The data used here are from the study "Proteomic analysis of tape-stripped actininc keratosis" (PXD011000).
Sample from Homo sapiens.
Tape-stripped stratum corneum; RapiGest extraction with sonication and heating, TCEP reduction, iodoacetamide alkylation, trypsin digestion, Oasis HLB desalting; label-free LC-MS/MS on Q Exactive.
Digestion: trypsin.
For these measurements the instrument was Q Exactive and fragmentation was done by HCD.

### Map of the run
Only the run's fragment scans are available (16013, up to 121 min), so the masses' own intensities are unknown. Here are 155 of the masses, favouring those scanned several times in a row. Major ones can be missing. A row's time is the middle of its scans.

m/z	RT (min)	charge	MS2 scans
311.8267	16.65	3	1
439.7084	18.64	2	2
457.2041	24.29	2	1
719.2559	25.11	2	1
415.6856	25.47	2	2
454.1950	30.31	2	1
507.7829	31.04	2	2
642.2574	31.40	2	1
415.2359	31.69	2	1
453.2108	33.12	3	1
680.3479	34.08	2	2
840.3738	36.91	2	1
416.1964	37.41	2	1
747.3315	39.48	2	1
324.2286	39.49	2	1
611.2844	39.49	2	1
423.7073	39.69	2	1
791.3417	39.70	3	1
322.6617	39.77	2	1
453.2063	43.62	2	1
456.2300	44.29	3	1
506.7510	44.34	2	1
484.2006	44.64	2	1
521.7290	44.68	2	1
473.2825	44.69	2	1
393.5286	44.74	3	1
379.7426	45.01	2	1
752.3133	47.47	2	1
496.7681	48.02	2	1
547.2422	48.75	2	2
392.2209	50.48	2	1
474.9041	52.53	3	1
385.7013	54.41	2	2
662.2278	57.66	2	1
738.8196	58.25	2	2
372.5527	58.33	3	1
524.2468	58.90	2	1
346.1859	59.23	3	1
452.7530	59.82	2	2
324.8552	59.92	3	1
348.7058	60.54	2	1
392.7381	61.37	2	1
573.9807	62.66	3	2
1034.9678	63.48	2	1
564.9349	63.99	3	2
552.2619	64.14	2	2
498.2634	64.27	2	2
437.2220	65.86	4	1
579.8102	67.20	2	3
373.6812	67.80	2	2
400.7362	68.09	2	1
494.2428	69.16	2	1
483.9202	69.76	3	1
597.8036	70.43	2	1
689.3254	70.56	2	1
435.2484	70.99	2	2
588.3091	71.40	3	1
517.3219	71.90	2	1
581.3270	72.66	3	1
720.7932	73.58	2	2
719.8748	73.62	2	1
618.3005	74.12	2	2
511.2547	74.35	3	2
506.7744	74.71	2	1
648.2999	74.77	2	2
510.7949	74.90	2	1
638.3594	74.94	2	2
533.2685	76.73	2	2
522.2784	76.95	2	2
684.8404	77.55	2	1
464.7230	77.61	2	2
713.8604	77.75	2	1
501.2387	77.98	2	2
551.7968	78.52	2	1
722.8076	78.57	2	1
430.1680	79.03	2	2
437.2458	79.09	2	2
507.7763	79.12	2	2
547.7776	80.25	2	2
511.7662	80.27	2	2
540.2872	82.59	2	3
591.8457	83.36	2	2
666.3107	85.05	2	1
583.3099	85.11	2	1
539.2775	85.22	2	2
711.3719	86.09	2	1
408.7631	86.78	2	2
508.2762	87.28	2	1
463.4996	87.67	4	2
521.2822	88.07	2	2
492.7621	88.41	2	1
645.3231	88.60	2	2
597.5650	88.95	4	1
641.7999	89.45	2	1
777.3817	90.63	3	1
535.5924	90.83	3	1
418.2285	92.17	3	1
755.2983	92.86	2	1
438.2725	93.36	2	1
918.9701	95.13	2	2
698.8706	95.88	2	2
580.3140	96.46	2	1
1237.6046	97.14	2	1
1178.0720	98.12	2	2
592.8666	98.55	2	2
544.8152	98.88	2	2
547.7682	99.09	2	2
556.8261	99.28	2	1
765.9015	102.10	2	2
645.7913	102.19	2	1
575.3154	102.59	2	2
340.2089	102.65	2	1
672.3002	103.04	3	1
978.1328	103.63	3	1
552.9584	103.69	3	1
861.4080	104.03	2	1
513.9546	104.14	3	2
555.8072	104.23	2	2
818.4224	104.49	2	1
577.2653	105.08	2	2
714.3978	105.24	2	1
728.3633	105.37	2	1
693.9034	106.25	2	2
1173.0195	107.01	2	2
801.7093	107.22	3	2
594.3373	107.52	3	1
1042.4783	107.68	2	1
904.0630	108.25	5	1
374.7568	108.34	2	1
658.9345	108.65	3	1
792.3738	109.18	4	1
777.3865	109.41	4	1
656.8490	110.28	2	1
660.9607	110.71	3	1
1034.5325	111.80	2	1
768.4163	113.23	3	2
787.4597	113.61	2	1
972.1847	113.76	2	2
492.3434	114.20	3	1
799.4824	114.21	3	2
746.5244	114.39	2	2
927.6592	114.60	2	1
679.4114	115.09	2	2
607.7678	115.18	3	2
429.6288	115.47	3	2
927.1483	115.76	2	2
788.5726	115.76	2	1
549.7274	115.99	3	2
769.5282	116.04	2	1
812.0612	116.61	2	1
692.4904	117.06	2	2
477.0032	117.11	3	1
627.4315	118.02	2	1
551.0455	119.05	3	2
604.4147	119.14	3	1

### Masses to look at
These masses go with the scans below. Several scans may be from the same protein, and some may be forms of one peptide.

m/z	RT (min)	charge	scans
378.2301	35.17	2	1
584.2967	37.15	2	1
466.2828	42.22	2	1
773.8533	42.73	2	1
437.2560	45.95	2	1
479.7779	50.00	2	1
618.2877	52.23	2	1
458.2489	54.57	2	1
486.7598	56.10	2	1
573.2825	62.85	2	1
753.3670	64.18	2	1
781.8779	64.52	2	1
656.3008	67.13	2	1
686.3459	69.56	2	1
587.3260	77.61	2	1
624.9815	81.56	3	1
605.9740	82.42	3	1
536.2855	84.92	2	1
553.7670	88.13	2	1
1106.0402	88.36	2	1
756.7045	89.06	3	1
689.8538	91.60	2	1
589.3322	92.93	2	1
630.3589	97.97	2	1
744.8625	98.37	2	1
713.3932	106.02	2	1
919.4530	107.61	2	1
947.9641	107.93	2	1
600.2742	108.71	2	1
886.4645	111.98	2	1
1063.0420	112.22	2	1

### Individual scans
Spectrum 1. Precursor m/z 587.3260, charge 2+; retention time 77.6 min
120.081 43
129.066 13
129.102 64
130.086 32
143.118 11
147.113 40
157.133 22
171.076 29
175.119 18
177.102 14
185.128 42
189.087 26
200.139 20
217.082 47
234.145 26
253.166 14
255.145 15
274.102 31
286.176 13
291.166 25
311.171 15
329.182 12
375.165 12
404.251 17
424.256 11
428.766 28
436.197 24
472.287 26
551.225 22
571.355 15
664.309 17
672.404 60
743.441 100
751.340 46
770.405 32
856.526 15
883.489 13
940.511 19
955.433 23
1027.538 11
Plausible peptides:
1) LRIEEELGSK | 0.80
2) something unlisted | 0.20
Ions assigned: [(147.113, "y1 +K"), (234.145, "y2 +S"), (291.166, "y3 +G"), (404.251, "y4 +L"), (770.405, "b6"), (883.489, "b7 +L"), (940.511, "b8 +G"), (1027.538, "b9 +S"), (129.102, "y1-H2O"), (130.086, "y1-NH3"), (253.166, "b2-NH3")]

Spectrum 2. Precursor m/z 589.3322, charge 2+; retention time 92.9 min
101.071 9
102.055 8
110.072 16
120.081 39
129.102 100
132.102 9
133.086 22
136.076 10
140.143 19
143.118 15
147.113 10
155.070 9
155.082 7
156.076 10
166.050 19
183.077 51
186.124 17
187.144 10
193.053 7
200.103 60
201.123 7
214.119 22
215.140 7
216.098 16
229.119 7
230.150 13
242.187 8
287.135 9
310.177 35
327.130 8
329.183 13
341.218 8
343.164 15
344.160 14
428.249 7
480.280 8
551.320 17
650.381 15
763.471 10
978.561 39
Plausible peptides:
1) AQSQLVAGIKY | 0.99
Ions assigned: [(310.177, "y2 +KY"), (480.280, "y4 +GI"), (551.320, "y5 +A"), (650.381, "y6 +V"), (763.471, "y7 +L"), (978.561, "y9 +SQ"), (200.103, "b2 +AQ"), (287.135, "b3 +S"), (183.077, "b2-NH3"), (329.183, "internal SQL"), (341.218, "internal QLV"), (428.249, "internal SQLV"), (101.071, "Imm-Q"), (136.076, "Imm-Y")]

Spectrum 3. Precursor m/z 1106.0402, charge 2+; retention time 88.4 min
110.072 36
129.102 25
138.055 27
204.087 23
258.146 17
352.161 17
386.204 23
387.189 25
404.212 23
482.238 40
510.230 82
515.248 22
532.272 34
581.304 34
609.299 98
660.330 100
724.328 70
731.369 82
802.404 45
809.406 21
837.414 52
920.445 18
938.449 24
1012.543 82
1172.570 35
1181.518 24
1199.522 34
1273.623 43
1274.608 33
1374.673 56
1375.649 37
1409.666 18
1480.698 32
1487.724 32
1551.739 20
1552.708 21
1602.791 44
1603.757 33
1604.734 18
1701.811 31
Plausible peptides:
1) VTGDHVDLTTC[+57.0215]PLAAGAQQEK | 0.99
Ions assigned: [(404.212, "y3 +QEK"), (532.272, "y4 +Q"), (660.330, "y6 +GA"), (731.369, "y7 +A"), (802.404, "y8 +A"), (1012.543, "y10 +PL"), (1172.570, "y11 +C[+57.0215]"), (1273.623, "y12 +T"), (1374.673, "y13 +T"), (1487.724, "y14 +L"), (1602.791, "y15 +D"), (258.146, "b3 +VTG"), (510.230, "b5 +DH"), (609.299, "b6 +V"), (724.328, "b7 +D"), (837.414, "b8 +L"), (938.449, "b9 +T"), (1199.522, "b11 +TC[+57.0215]"), (1409.666, "b13 +PL"), (1480.698, "b14 +A"), (1551.739, "b15 +A"), (129.102, "y1-H2O"), (386.204, "y3-H2O"), (387.189, "y3-NH3"), (515.248, "y4-NH3"), (920.445, "b9-H2O"), (1181.518, "b11-H2O"), (482.238, "a5"), (581.304, "a6"), (352.161, "internal DHV"), (110.072, "Imm-H")]

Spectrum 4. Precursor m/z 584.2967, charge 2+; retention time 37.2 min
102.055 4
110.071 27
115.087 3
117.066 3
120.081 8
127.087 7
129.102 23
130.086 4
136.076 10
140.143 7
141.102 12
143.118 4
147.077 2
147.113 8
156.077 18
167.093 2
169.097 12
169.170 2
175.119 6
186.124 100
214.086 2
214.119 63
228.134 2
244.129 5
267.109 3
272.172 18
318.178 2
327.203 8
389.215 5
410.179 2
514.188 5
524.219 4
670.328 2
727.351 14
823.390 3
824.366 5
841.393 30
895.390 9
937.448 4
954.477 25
Plausible peptides:
1) NVINGGSHAGNK | 0.99
Ions assigned: [(147.113, "y1 +K"), (318.178, "y3 +GN"), (389.215, "y4 +A"), (670.328, "y7 +GSH"), (727.351, "y8 +G"), (841.393, "y9 +N"), (954.477, "y10 +I"), (214.119, "b2 +NV"), (327.203, "b3 +I"), (129.102, "y1-H2O"), (130.086, "y1-NH3"), (244.129, "y2-NH3"), (824.366, "y9-NH3"), (937.448, "y10-NH3"), (186.124, "a2"), (228.134, "internal IN"), (110.071, "Imm-H")]

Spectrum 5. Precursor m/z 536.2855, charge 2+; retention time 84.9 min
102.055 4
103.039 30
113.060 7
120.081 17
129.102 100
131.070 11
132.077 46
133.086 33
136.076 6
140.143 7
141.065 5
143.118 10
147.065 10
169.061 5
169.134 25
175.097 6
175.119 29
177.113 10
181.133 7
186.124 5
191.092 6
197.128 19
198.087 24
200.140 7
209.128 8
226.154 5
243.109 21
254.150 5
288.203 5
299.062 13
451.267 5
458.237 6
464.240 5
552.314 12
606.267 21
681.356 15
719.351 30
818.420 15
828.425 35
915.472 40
Plausible peptides:
1) [+57.0215]-VPVLGC[+57.0215]VDR | 0.85
2) something unlisted | 0.15
Ions assigned: [(175.119, "y1 +R"), (606.267, "y5"), (719.351, "y6 +L"), (818.420, "y7 +V"), (915.472, "y8 +P"), (458.237, "y8^2+"), (254.150, "b2 +[+57.0215]-VP"), (129.102, "a1"), (226.154, "a2")]

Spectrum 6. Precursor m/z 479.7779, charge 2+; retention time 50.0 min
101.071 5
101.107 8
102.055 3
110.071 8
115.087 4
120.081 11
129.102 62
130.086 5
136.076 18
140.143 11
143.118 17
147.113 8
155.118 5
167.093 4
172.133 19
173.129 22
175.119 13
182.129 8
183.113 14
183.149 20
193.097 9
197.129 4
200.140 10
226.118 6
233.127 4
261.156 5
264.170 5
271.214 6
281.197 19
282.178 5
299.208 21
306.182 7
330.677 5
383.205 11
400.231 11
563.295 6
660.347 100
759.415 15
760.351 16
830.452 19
Plausible peptides:
1) KAVPYPQR | 0.99
Ions assigned: [(175.119, "y1 +R"), (400.231, "y3 +PQ"), (563.295, "y4 +Y"), (660.347, "y5 +P"), (330.677, "y5^2+"), (759.415, "y6 +V"), (830.452, "y7 +A"), (200.140, "b2 +KA"), (299.208, "b3 +V"), (383.205, "y3-NH3"), (182.129, "b2-H2O"), (183.113, "b2-NH3"), (281.197, "b3-H2O"), (282.178, "b3-NH3"), (101.107, "a1"), (271.214, "a3"), (197.129, "internal VP"), (226.118, "internal PQ"), (101.071, "Imm-Q"), (136.076, "Imm-Y")]

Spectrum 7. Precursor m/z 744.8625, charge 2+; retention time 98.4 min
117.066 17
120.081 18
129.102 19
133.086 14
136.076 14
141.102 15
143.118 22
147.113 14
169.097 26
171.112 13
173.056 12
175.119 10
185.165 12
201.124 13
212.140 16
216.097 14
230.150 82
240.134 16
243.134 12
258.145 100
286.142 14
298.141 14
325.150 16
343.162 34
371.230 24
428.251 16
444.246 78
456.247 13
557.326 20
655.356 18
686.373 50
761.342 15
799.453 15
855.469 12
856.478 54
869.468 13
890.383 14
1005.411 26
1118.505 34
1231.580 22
Plausible peptides:
1) [+57.0215]-SLIIDEGEDDLGR | 0.65
2) something unlisted | 0.35
Ions assigned: [(175.119, "y1 +R"), (761.342, "y7"), (890.383, "y8 +E"), (1005.411, "y9 +D"), (1118.505, "y10 +I"), (1231.580, "y11 +I"), (258.145, "b2 +[+57.0215]-SL"), (371.230, "b3 +I"), (240.134, "b2-H2O"), (117.066, "a1"), (230.150, "a2"), (286.142, "internal DLG")]

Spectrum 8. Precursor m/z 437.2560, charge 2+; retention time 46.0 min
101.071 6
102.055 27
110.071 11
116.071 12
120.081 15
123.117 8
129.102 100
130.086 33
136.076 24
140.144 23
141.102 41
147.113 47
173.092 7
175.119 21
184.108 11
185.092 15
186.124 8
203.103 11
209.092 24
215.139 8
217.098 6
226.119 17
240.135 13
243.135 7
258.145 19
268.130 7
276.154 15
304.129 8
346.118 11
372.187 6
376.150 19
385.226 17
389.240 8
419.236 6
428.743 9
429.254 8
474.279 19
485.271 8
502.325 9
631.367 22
Plausible peptides:
1) KQDLLEK | 0.90
Ions assigned: [(147.113, "y1 +K"), (276.154, "y2 +E"), (389.240, "y3 +L"), (502.325, "y4 +L"), (372.187, "b3 +KQD"), (485.271, "b4 +L"), (243.135, "b4^2+"), (129.102, "y1-H2O"), (130.086, "y1-NH3"), (258.145, "y2-H2O"), (240.135, "b2-NH3"), (428.743, "p-NH3^2+"), (101.071, "Imm-Q"), (102.055, "Imm-E")]

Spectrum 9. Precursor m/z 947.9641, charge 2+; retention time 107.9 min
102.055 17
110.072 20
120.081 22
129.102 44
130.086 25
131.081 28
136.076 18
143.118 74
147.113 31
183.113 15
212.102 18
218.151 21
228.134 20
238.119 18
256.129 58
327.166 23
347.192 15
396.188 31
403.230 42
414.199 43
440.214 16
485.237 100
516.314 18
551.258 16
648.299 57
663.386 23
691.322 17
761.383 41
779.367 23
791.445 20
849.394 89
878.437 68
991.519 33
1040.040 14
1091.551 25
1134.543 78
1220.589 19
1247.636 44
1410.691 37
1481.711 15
Plausible peptides:
1) [+57.0215]-TPSAAYLWVGTGASEAEK | 0.70
2) something unlisted | 0.30
Ions assigned: [(147.113, "y1 +K"), (347.192, "y3 +AE"), (691.322, "y7"), (849.394, "y9 +GT"), (1134.543, "y11 +WV"), (1247.636, "y12 +L"), (1410.691, "y13 +Y"), (256.129, "b2 +[+57.0215]-TP"), (414.199, "b4 +SA"), (485.237, "b5 +A"), (648.299, "b6 +Y"), (761.383, "b7 +L"), (129.102, "y1-H2O"), (130.086, "y1-NH3"), (238.119, "b2-H2O"), (396.188, "b4-H2O"), (131.081, "a1"), (228.134, "a2"), (327.166, "internal PSAA"), (102.055, "Imm-E"), (136.076, "Imm-Y")]

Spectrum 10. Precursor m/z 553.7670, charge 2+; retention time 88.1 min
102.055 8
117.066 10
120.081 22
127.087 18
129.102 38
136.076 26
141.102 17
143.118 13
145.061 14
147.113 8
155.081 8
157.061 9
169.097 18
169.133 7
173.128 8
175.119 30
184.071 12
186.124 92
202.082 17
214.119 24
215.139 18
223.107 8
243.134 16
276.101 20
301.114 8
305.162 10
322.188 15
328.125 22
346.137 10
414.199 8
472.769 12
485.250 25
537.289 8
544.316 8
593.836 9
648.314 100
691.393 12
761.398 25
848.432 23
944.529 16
Plausible peptides:
1) GSNSIYYFR | 0.99
Ions assigned: [(175.119, "y1 +R"), (322.188, "y2 +F"), (485.250, "y3 +Y"), (648.314, "y4 +Y"), (761.398, "y5 +I"), (848.432, "y6 +S"), (145.061, "b2 +GS"), (346.137, "b4 +NS"), (305.162, "y2-NH3"), (328.125, "b4-H2O"), (117.066, "a2"), (184.071, "internal SN-H2O"), (202.082, "internal SN"), (120.081, "Imm-F"), (136.076, "Imm-Y")]

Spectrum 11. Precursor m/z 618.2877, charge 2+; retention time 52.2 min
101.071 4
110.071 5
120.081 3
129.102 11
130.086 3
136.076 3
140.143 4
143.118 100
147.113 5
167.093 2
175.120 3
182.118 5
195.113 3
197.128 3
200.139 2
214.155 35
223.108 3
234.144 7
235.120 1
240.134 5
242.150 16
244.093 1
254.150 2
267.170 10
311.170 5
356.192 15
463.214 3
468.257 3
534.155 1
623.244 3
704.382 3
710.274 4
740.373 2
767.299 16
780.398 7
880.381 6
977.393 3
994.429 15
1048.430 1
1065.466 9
Plausible peptides:
1) [+57.0215]-IANLGSC[+57.0215]NDSK | 0.85
2) something unlisted | 0.15
Ions assigned: [(147.113, "y1 +K"), (234.144, "y2 +S"), (463.214, "y4 +ND"), (623.244, "y5 +C[+57.0215]"), (710.274, "y6 +S"), (767.299, "y7 +G"), (880.381, "y8 +L"), (994.429, "y9 +N"), (1065.466, "y10 +A"), (242.150, "b2 +[+57.0215]-IA"), (356.192, "b3 +N"), (129.102, "y1-H2O"), (130.086, "y1-NH3"), (977.393, "y9-NH3"), (1048.430, "y10-NH3"), (143.118, "a1"), (214.155, "a2")]

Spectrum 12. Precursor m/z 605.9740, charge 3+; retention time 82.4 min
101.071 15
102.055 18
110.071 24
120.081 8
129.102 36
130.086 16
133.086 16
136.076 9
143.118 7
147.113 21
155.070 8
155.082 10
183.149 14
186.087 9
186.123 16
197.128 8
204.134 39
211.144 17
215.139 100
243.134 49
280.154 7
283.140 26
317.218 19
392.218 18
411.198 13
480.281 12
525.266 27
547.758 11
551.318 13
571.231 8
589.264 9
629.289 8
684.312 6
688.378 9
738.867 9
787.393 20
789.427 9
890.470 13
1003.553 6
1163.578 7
Plausible peptides:
1) LEPGQQC[+57.0215]LTTHAYLGK | 0.99
Ions assigned: [(147.113, "y1 +K"), (204.134, "y2 +G"), (317.218, "y3 +L"), (480.281, "y4 +Y"), (551.318, "y5 +A"), (688.378, "y6 +H"), (789.427, "y7 +T"), (890.470, "y8 +T"), (1003.553, "y9 +L"), (1163.578, "y10 +C[+57.0215]"), (738.867, "y13^2+ +GQQ"), (787.393, "y14^2+ +P"), (243.134, "b2 +LE"), (525.266, "b5 +PGQ"), (129.102, "y1-H2O"), (130.086, "y1-NH3"), (186.123, "y2-H2O"), (215.139, "a2"), (155.082, "internal PG"), (186.087, "internal GQ"), (283.140, "internal PGQ"), (411.198, "internal PGQQ"), (571.231, "internal PGQQC[+57.0215]"), (684.312, "internal PGQQC[+57.0215]L"), (101.071, "Imm-Q"), (102.055, "Imm-E"), (110.071, "Imm-H"), (136.076, "Imm-Y")]

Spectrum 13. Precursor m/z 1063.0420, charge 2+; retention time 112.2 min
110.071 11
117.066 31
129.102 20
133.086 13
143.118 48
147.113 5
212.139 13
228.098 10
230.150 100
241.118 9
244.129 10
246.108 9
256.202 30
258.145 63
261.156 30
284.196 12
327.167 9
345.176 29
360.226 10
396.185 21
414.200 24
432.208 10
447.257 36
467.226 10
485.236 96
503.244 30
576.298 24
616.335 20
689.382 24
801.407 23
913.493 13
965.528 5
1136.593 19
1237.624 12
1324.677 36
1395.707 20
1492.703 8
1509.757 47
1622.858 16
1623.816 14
Plausible peptides:
1) [+57.0215]-SLSSAINASTGNYLLESVNK | 0.60
2) something unlisted | 0.40
Ions assigned: [(147.113, "y1 +K"), (261.156, "y2 +N"), (360.226, "y3 +V"), (447.257, "y4 +S"), (576.298, "y5 +E"), (689.382, "y6 +L"), (965.528, "y8 +YL"), (1136.593, "y10 +GN"), (1237.624, "y11 +T"), (1324.677, "y12 +S"), (1395.707, "y13 +A"), (1509.757, "y14 +N"), (1622.858, "y15 +I"), (258.145, "b2 +[+57.0215]-SL"), (345.176, "b3 +S"), (432.208, "b4 +S"), (503.244, "b5 +A"), (616.335, "b6 +I"), (801.407, "b8 +NA"), (129.102, "y1-H2O"), (244.129, "y2-NH3"), (327.167, "b3-H2O"), (414.200, "b4-H2O"), (485.236, "b5-H2O"), (117.066, "a1"), (230.150, "a2"), (228.098, "internal SSA-H2O"), (246.108, "internal SSA")]

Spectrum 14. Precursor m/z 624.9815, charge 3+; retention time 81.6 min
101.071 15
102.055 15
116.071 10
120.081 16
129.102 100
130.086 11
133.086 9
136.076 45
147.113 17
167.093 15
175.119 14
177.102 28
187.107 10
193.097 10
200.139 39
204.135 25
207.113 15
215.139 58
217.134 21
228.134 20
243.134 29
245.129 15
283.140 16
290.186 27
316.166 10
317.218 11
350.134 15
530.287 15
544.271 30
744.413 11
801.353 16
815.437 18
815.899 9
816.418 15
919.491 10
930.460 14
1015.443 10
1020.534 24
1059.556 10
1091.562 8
Plausible peptides:
1) LEPGQQC[+57.0215]LTTH[+57.0215]AYLGK | 0.35
2) something unlisted | 0.65
Ions assigned: [(147.113, "y1 +K"), (204.135, "y2 +G"), (317.218, "y3 +L"), (815.899, "y14^2+"), (544.271, "y14^3+"), (243.134, "b2 +LE"), (129.102, "y1-H2O"), (130.086, "y1-NH3"), (187.107, "y2-NH3"), (930.460, "y8-NH3"), (215.139, "a2"), (283.140, "internal PGQ"), (101.071, "Imm-Q"), (102.055, "Imm-E"), (136.076, "Imm-Y")]

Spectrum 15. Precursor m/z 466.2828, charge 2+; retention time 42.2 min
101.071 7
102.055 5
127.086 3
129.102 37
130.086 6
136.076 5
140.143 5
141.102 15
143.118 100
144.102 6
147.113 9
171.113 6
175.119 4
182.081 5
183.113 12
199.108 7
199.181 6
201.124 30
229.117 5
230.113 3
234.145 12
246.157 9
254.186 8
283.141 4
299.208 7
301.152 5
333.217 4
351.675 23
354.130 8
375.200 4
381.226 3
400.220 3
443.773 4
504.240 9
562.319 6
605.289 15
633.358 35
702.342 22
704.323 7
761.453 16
Plausible peptides:
1) [+57.0215]-LKATQVSK | 0.90
Ions assigned: [(147.113, "y1 +K"), (234.145, "y2 +S"), (333.217, "y3 +V"), (562.319, "y5 +TQ"), (633.358, "y6 +A"), (761.453, "y7 +K"), (381.226, "y7^2+"), (171.113, "b1 +[+57.0215]-L"), (299.208, "b2 +K"), (129.102, "y1-H2O"), (130.086, "y1-NH3"), (143.118, "a1"), (230.113, "internal TQ"), (283.141, "internal ATQ-H2O"), (301.152, "internal ATQ"), (400.220, "internal ATQV"), (101.071, "Imm-Q")]

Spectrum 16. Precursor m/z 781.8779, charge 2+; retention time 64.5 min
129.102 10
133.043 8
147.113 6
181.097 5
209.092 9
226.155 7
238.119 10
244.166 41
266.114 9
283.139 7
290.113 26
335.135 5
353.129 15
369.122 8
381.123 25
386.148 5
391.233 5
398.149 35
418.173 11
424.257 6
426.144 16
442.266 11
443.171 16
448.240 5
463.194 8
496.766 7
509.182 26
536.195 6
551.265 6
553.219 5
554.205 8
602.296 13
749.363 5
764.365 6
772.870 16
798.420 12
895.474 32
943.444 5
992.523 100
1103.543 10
Plausible peptides:
1) [+57.0215]-QPC[+57.0215]QPPPVC[+57.0215]PTPK | 0.35
2) something unlisted | 0.65
Ions assigned: [(147.113, "y1 +K"), (244.166, "y2 +P"), (442.266, "y4 +PT"), (602.296, "y5 +C[+57.0215]"), (798.420, "y7 +PV"), (895.474, "y8 +P"), (448.240, "y8^2+"), (992.523, "y9 +P"), (496.766, "y9^2+"), (283.139, "b2 +[+57.0215]-QP"), (443.171, "b3 +C[+57.0215]"), (129.102, "y1-H2O"), (226.155, "y2-H2O"), (424.257, "y4-H2O"), (266.114, "b2-NH3"), (426.144, "b3-NH3"), (553.219, "b4-H2O"), (554.205, "b4-NH3"), (943.444, "b8-H2O"), (772.870, "p-H2O^2+"), (386.148, "internal PC[+57.0215]Q"), (391.233, "internal PPPV"), (551.265, "internal PPPVC[+57.0215]"), (133.043, "Imm-C(cam)")]

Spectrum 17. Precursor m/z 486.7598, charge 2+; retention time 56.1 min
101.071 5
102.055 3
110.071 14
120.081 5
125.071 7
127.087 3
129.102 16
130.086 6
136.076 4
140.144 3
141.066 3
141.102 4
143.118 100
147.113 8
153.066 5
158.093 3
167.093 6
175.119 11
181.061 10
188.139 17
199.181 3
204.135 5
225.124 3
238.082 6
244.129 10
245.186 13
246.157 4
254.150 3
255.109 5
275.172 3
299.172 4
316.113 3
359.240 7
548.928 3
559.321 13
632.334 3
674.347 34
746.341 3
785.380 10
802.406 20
Plausible peptides:
1) [+57.0215]-LQDAEIAR | 0.90
Ions assigned: [(175.119, "y1 +R"), (246.157, "y2 +A"), (359.240, "y3 +I"), (559.321, "y5 +AE"), (674.347, "y6 +D"), (802.406, "y7 +Q"), (299.172, "b2 +[+57.0215]-LQ"), (158.093, "y1-NH3"), (785.380, "y7-NH3"), (143.118, "a1"), (316.113, "internal DAE"), (101.071, "Imm-Q"), (102.055, "Imm-E")]

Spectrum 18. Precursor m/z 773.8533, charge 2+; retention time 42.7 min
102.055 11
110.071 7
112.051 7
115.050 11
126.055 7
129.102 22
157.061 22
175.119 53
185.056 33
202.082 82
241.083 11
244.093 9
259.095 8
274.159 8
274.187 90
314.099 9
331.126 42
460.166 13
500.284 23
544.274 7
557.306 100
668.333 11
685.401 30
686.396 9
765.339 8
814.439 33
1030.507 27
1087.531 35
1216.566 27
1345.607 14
Plausible peptides:
1) SNEEGSEEKGPEVR | 0.99
Ions assigned: [(175.119, "y1 +R"), (274.187, "y2 +V"), (500.284, "y4 +PE"), (557.306, "y5 +G"), (685.401, "y6 +K"), (814.439, "y7 +E"), (1030.507, "y9 +SE"), (1087.531, "y10 +G"), (544.274, "y10^2+"), (1216.566, "y11 +E"), (1345.607, "y12 +E"), (202.082, "b2 +SN"), (331.126, "b3 +E"), (460.166, "b4 +E"), (185.056, "b2-NH3"), (314.099, "b3-NH3"), (765.339, "p-NH3^2+"), (241.083, "internal EE-H2O"), (244.093, "internal NE"), (259.095, "internal EE"), (102.055, "Imm-E")]

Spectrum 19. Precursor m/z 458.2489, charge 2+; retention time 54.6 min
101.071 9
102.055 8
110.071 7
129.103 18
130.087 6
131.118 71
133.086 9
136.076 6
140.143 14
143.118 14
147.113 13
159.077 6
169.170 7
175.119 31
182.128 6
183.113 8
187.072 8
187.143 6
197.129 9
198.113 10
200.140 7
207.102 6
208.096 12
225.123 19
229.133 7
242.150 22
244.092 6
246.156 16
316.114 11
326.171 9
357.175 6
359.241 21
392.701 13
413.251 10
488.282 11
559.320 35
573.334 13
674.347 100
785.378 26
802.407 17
Compared with scan 17, the neutral mass is about 57.02 Da lighter. The peaks in common include that scan's y1, y2, y3, y5, y6 and y7. Moved by the same mass: that scan's b2 to 242.150.
Plausible peptides:
1) LQDAEIAR | 0.99
Ions assigned: [(175.119, "y1 +R"), (246.156, "y2 +A"), (359.241, "y3 +I"), (488.282, "y4 +E"), (559.320, "y5 +A"), (674.347, "y6 +D"), (802.407, "y7 +Q"), (242.150, "b2 +LQ"), (357.175, "b3 +D"), (229.133, "y2-NH3"), (785.378, "y7-NH3"), (392.701, "y7-H2O^2+"), (225.123, "b2-NH3"), (159.077, "internal DA-CO"), (187.072, "internal DA"), (244.092, "internal QD"), (316.114, "internal DAE"), (101.071, "Imm-Q"), (102.055, "Imm-E")]

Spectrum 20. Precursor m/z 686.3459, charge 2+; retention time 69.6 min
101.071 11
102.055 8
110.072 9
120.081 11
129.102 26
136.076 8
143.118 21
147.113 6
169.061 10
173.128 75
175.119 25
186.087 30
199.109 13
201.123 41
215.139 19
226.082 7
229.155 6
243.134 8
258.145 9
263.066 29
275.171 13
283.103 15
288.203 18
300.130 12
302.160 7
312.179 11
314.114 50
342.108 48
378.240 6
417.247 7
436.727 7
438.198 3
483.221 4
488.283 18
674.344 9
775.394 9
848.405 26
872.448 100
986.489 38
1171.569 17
Plausible peptides:
1) SLGQNPTE[+57.0215]AELR | 0.90
Ions assigned: [(175.119, "y1 +R"), (288.203, "y2 +L"), (417.247, "y3 +E"), (488.283, "y4 +A"), (674.344, "y5 +E[+57.0215]"), (775.394, "y6 +T"), (872.448, "y7 +P"), (436.727, "y7^2+"), (986.489, "y8 +N"), (1171.569, "y10 +GQ"), (201.123, "b2 +SL"), (258.145, "b3 +G"), (483.221, "b5-NH3"), (173.128, "a2"), (186.087, "internal GQ"), (199.109, "internal PT"), (215.139, "internal EL-CO"), (243.134, "internal EL"), (300.130, "internal GQN"), (101.071, "Imm-Q"), (102.055, "Imm-E")]

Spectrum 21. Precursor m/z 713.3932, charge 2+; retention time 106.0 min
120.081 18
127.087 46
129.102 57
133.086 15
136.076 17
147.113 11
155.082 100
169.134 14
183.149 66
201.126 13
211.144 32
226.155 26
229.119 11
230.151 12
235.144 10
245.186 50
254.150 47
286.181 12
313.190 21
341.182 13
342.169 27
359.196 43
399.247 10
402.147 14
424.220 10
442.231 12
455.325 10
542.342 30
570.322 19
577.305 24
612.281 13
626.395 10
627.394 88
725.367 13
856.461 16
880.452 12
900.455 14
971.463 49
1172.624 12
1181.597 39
Plausible peptides:
1) GPVSTKPGSC[+57.0215]PIIL | 0.99
Ions assigned: [(245.186, "y2 +IL"), (455.325, "y4 +PI"), (856.461, "y8"), (155.082, "b2 +GP"), (254.150, "b3 +V"), (341.182, "b4 +S"), (442.231, "b5 +T"), (570.322, "b6 +K"), (971.463, "b10"), (1181.597, "b12 +PI"), (424.220, "b5-H2O"), (127.087, "a2"), (226.155, "a3"), (183.149, "internal PI-CO"), (211.144, "internal PI"), (230.151, "internal TK"), (402.147, "internal PGSC[+57.0215]"), (612.281, "internal PGSC[+57.0215]PI")]

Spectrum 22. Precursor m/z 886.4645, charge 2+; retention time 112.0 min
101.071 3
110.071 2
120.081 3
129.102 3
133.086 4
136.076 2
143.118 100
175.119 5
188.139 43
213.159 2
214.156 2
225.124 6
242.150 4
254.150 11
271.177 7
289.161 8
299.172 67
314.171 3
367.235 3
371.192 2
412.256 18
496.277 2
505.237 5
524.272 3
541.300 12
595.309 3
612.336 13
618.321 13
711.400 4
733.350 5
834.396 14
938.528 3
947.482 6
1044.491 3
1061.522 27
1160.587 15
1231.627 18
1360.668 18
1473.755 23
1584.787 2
Plausible peptides:
1) [+57.0215]-LQLEAVNITDLSENR | 0.70
2) something unlisted | 0.30
Ions assigned: [(175.119, "y1 +R"), (289.161, "y2 +N"), (505.237, "y4 +SE"), (618.321, "y5 +L"), (733.350, "y6 +D"), (834.396, "y7 +T"), (947.482, "y8 +I"), (1061.522, "y9 +N"), (1160.587, "y10 +V"), (1231.627, "y11 +A"), (1360.668, "y12 +E"), (1473.755, "y13 +L"), (299.172, "b2 +[+57.0215]-LQ"), (412.256, "b3 +L"), (541.300, "b4 +E"), (612.336, "b5 +A"), (711.400, "b6 +V"), (938.528, "b8 +NI"), (1044.491, "y9-NH3"), (1584.787, "y14-NH3"), (524.272, "b4-NH3"), (595.309, "b5-NH3"), (143.118, "a1"), (271.177, "a2"), (214.156, "internal QL-CO"), (242.150, "internal QL"), (314.171, "internal LEA"), (371.192, "internal QLE"), (101.071, "Imm-Q")]

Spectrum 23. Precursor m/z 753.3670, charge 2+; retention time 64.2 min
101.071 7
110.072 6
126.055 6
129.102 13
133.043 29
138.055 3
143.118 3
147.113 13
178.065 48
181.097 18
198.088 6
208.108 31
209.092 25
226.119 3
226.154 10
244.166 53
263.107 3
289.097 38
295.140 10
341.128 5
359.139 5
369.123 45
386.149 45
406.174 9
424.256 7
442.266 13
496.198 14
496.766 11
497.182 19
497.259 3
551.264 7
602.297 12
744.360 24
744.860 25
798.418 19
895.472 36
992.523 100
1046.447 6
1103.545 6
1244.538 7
Plausible peptides:
1) QPC[+57.0215]QPPPVC[+57.0215]PTPK | 0.99
Ions assigned: [(147.113, "y1 +K"), (244.166, "y2 +P"), (442.266, "y4 +PT"), (602.297, "y5 +C[+57.0215]"), (798.418, "y7 +PV"), (895.472, "y8 +P"), (992.523, "y9 +P"), (496.766, "y9^2+"), (226.119, "b2 +QP"), (386.149, "b3 +C[+57.0215]"), (129.102, "y1-H2O"), (226.154, "y2-H2O"), (424.256, "y4-H2O"), (208.108, "b2-H2O"), (209.092, "b2-NH3"), (369.123, "b3-NH3"), (496.198, "b4-H2O"), (497.182, "b4-NH3"), (1046.447, "b9-H2O"), (101.071, "a1"), (744.360, "p-H2O^2+"), (289.097, "internal C[+57.0215]Q"), (341.128, "internal C[+57.0215]PT-H2O"), (359.139, "internal C[+57.0215]PT"), (551.264, "internal PPPVC[+57.0215]"), (133.043, "Imm-C(cam)"), (744.860, "p-H2O^2+ M+1")]

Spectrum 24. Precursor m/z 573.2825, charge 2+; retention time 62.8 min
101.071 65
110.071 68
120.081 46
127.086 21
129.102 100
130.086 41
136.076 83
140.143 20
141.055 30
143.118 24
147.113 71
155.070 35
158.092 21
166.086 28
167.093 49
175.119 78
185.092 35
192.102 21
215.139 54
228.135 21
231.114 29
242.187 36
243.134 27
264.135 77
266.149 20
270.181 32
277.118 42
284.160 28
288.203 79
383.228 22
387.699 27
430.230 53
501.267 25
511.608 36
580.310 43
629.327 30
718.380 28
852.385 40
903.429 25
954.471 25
Plausible peptides:
1) LEEH[+57.0215]YELR | 0.75
2) something unlisted | 0.25
Ions assigned: [(175.119, "y1 +R"), (288.203, "y2 +L"), (580.310, "y4 +YE"), (387.699, "y5^2+ +H[+57.0215]"), (903.429, "y6 +E"), (243.134, "b2 +LE"), (158.092, "y1-NH3"), (215.139, "a2"), (110.071, "Imm-H"), (136.076, "Imm-Y")]

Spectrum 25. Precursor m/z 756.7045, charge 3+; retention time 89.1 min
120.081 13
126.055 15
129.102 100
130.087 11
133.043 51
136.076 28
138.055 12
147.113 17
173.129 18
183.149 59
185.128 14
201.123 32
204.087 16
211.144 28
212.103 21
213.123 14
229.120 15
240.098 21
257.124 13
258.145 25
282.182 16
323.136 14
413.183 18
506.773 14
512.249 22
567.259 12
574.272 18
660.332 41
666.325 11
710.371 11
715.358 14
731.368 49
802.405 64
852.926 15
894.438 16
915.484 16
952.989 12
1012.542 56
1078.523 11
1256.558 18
Plausible peptides:
1) VTGDH[+57.0215]VDLTTC[+57.0215]PLAAGAQQEK | 0.40
2) [+57.0215]-VTGDHVDLTTC[+57.0215]PLAAGAQQEK | 0.15
3) something unlisted | 0.45
The peaks do not settle the modification site.
Ions assigned (top candidate): [(147.113, "y1 +K"), (660.332, "y6"), (731.368, "y7 +A"), (802.405, "y8 +A"), (915.484, "y9 +L"), (1012.542, "y10 +P"), (506.773, "y10^2+"), (201.123, "b2 +VT"), (258.145, "b3 +G"), (666.325, "b6 +DH[+57.0215]V"), (894.438, "b8 +DL"), (1256.558, "b11 +TTC[+57.0215]"), (129.102, "y1-H2O"), (130.087, "y1-NH3"), (1078.523, "b10-H2O"), (173.129, "a2"), (183.149, "internal PL-CO"), (185.128, "internal LA"), (211.144, "internal PL"), (229.120, "internal DL"), (257.124, "internal QQ"), (282.182, "internal PLA"), (133.043, "Imm-C(cam)")]

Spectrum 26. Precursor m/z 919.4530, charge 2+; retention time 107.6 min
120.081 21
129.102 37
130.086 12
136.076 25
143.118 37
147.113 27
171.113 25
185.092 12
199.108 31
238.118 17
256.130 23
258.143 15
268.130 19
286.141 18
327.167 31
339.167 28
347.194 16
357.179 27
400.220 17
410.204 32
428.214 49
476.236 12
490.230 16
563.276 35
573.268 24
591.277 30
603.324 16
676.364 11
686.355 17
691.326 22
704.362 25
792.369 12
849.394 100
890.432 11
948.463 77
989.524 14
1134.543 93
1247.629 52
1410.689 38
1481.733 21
Plausible peptides:
1) TPSAAYLWVGTGASEAEK | 0.99
Ions assigned: [(147.113, "y1 +K"), (347.194, "y3 +AE"), (476.236, "y4 +E"), (691.326, "y7 +GAS"), (792.369, "y8 +T"), (849.394, "y9 +G"), (948.463, "y10 +V"), (1134.543, "y11 +W"), (1247.629, "y12 +L"), (1410.689, "y13 +Y"), (1481.733, "y14 +A"), (199.108, "b2 +TP"), (286.141, "b3 +S"), (357.179, "b4 +A"), (428.214, "b5 +A"), (591.277, "b6 +Y"), (704.362, "b7 +L"), (890.432, "b8 +W"), (129.102, "y1-H2O"), (130.086, "y1-NH3"), (268.130, "b3-H2O"), (339.167, "b4-H2O"), (410.204, "b5-H2O"), (573.268, "b6-H2O"), (686.355, "b7-H2O"), (171.113, "a2"), (258.143, "a3"), (400.220, "a5"), (676.364, "a7"), (185.092, "internal PS"), (238.118, "internal PSA-H2O"), (256.130, "internal PSA"), (327.167, "internal PSAA"), (490.230, "internal PSAAY"), (136.076, "Imm-Y")]

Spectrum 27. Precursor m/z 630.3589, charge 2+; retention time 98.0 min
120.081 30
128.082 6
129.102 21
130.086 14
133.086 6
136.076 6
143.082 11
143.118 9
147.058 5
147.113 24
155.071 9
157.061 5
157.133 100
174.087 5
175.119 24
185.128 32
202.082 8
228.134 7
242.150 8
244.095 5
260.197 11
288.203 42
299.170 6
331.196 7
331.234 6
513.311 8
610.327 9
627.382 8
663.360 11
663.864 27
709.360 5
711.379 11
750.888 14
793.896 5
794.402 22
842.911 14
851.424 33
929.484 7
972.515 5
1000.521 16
Plausible peptides:
1) [+57.0215]-RIPADTFAALK | 0.45
2) RIPAD[+57.0215]TFAALK | 0.10
3) something unlisted | 0.45
The peaks do not settle the modification site.
Ions assigned (top candidate): [(147.113, "y1 +K"), (260.197, "y2 +L"), (331.234, "y3 +A"), (610.327, "b5"), (711.379, "b6 +T"), (929.484, "b8 +FA"), (1000.521, "b9 +A"), (129.102, "y1-H2O"), (130.086, "y1-NH3"), (120.081, "Imm-F")]

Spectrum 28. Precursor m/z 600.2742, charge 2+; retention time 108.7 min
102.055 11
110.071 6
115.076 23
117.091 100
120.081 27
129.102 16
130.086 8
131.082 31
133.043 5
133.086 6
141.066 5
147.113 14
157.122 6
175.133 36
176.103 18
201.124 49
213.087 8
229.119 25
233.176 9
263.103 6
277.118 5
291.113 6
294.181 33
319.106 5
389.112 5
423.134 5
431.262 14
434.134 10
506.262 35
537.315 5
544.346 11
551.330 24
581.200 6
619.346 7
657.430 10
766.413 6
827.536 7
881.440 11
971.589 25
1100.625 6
Plausible peptides:
1) [+57.0215]-TC[+57.0215]DFLPDFK | 0.90
Ions assigned: [(147.113, "y1 +K"), (294.181, "y2 +F"), (506.262, "y4 +PD"), (619.346, "y5 +L"), (766.413, "y6 +F"), (881.440, "y7 +D"), (319.106, "b2 +[+57.0215]-TC[+57.0215]"), (434.134, "b3 +D"), (581.200, "b4 +F"), (129.102, "y1-H2O"), (130.086, "y1-NH3"), (131.082, "a1"), (291.113, "a2"), (423.134, "internal C[+57.0215]DF"), (120.081, "Imm-F"), (133.043, "Imm-C(cam)")]

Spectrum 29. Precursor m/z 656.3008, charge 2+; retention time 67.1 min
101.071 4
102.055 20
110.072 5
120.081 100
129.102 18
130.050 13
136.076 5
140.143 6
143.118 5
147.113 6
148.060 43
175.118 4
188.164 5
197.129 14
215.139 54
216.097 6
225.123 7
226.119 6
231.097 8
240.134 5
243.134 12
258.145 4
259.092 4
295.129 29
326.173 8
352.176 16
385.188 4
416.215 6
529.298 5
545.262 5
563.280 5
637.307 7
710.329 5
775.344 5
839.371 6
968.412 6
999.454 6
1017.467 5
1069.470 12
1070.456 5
Plausible peptides:
1) ELTEEKESAFE | 0.99
Ions assigned: [(148.060, "y1 +E"), (295.129, "y2 +F"), (710.329, "y6"), (839.371, "y7 +E"), (968.412, "y8 +E"), (1069.470, "y9 +T"), (243.134, "b2 +EL"), (1017.467, "b9"), (130.050, "y1-H2O"), (225.123, "b2-H2O"), (326.173, "b3-H2O"), (999.454, "b9-H2O"), (102.055, "a1"), (215.139, "a2"), (231.097, "internal TE"), (240.134, "internal EK-H2O"), (258.145, "internal EK"), (259.092, "internal EE"), (416.215, "internal KESA"), (120.081, "Imm-F")]

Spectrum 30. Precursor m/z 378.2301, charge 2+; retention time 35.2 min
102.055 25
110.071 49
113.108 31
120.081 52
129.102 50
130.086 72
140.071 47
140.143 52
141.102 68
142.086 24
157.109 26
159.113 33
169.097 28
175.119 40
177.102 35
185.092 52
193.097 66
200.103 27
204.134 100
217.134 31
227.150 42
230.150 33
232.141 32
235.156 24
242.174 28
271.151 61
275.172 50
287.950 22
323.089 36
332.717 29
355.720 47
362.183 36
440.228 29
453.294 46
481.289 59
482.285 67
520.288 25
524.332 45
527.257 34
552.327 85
Plausible peptides: unknown

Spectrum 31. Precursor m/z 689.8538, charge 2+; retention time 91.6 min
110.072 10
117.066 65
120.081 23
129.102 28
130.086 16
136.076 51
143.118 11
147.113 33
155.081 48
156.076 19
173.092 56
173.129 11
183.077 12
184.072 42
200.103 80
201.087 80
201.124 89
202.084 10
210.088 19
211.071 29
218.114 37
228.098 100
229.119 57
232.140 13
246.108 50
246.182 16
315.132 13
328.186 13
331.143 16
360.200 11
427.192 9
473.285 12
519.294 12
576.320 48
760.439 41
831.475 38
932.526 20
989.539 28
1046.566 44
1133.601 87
Plausible peptides:
1) [+57.0215]-STSGGTAALGC[+57.0215]LVK | 0.65
2) something unlisted | 0.35
Ions assigned: [(147.113, "y1 +K"), (246.182, "y2 +V"), (519.294, "y4 +C[+57.0215]L"), (576.320, "y5 +G"), (760.439, "y7 +AL"), (831.475, "y8 +A"), (932.526, "y9 +T"), (989.539, "y10 +G"), (1046.566, "y11 +G"), (1133.601, "y12 +S"), (246.108, "b2 +[+57.0215]-ST"), (129.102, "y1-H2O"), (130.086, "y1-NH3"), (228.098, "b2-H2O"), (315.132, "b3-H2O"), (117.066, "a1"), (218.114, "a2"), (155.081, "internal TA-H2O"), (173.092, "internal TA"), (184.072, "internal SGG-H2O"), (202.084, "internal SGG"), (331.143, "internal LGC[+57.0215]")]

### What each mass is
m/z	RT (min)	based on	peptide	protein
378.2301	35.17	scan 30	unknown	-
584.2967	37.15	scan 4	NVINGGSHAGNK	ENO1 (or a close relative)
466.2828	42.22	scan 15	[+57.0215]-LKATQVSK	GSN
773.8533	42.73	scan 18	SNEEGSEEKGPEVR	SFN
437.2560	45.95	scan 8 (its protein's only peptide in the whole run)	KQDLLEK	FSIP2 (rests on one peptide)
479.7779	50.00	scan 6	KAVPYPQR	CSN2 of Bos taurus, a contaminant
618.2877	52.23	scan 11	[+57.0215]-IANLGSC[+57.0215]NDSK	S100A14
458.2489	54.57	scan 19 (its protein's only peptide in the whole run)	LQDAEIAR	S100A6 (rests on one peptide)
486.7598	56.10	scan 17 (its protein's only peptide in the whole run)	[+57.0215]-LQDAEIAR	S100A6 (rests on one peptide)
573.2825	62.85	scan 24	LEEH[+57.0215]YELR (uncertain)	SERPINB2, if the peptide is right
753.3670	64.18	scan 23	QPC[+57.0215]QPPPVC[+57.0215]PTPK	SPRR2E (or a close relative)
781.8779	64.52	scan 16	[+57.0215]-QPC[+57.0215]QPPPVC[+57.0215]PTPK (only a guess)	SPRR2E (or a close relative), if the peptide is right
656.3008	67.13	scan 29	ELTEEKESAFE	MDH1
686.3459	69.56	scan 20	SLGQNPTE[+57.0215]AELR	CALML3
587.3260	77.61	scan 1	LRIEEELGSK (uncertain)	ENO1, if the peptide is right
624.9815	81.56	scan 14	LEPGQQC[+57.0215]LTTH[+57.0215]AYLGK (only a guess)	LY6G6C, if the peptide is right
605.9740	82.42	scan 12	LEPGQQC[+57.0215]LTTHAYLGK	LY6G6C
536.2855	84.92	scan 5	[+57.0215]-VPVLGC[+57.0215]VDR	LY6G6C
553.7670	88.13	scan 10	GSNSIYYFR	CST6
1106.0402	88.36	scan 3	VTGDHVDLTTC[+57.0215]PLAAGAQQEK	CST6
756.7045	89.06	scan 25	VTGDH[+57.0215]VDLTTC[+57.0215]PLAAGAQQEK (only a guess)	CST6, if the peptide is right
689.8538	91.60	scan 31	[+57.0215]-STSGGTAALGC[+57.0215]LVK (uncertain)	Immunoglobulin gamma-1 heavy chain (P0DOX5) (or a close relative), if the peptide is right
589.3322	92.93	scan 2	AQSQLVAGIKY	CST6
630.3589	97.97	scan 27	[+57.0215]-RIPADTFAALK (only a guess)	IQGAP1, if the peptide is right
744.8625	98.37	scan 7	[+57.0215]-SLIIDEGEDDLGR (uncertain)	CCS, if the peptide is right
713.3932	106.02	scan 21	GPVSTKPGSC[+57.0215]PIIL	PI3
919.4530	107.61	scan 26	TPSAAYLWVGTGASEAEK	GSN
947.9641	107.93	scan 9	[+57.0215]-TPSAAYLWVGTGASEAEK (uncertain)	GSN, if the peptide is right
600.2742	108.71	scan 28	[+57.0215]-TC[+57.0215]DFLPDFK	SERPINB8
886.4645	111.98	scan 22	[+57.0215]-LQLEAVNITDLSENR (uncertain)	IL1RN, if the peptide is right
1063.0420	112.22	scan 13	[+57.0215]-SLSSAINASTGNYLLESVNK (uncertain)	SERPINB2, if the peptide is right

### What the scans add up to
- Scans 2, 3 and 10: 3 peptides of Cystatin-M (CST6, Q15828). These scans cover residues 62-70, 77-87 and 103-123 of its 149 residues. Scan 25 may belong here too.
- Scans 5 and 12: 2 peptides of Lymphocyte antigen 6 complex locus protein G6c (LY6G6C, O95867). These scans cover residues 28-36 and 41-56 of its 125 residues. Scan 14 may belong here too.
- Scans 15 and 26: 2 peptides of Gelsolin (GSN, P06396). These scans cover residues 238-245 and 598-615 of its 782 residues. Scan 9 may belong here too.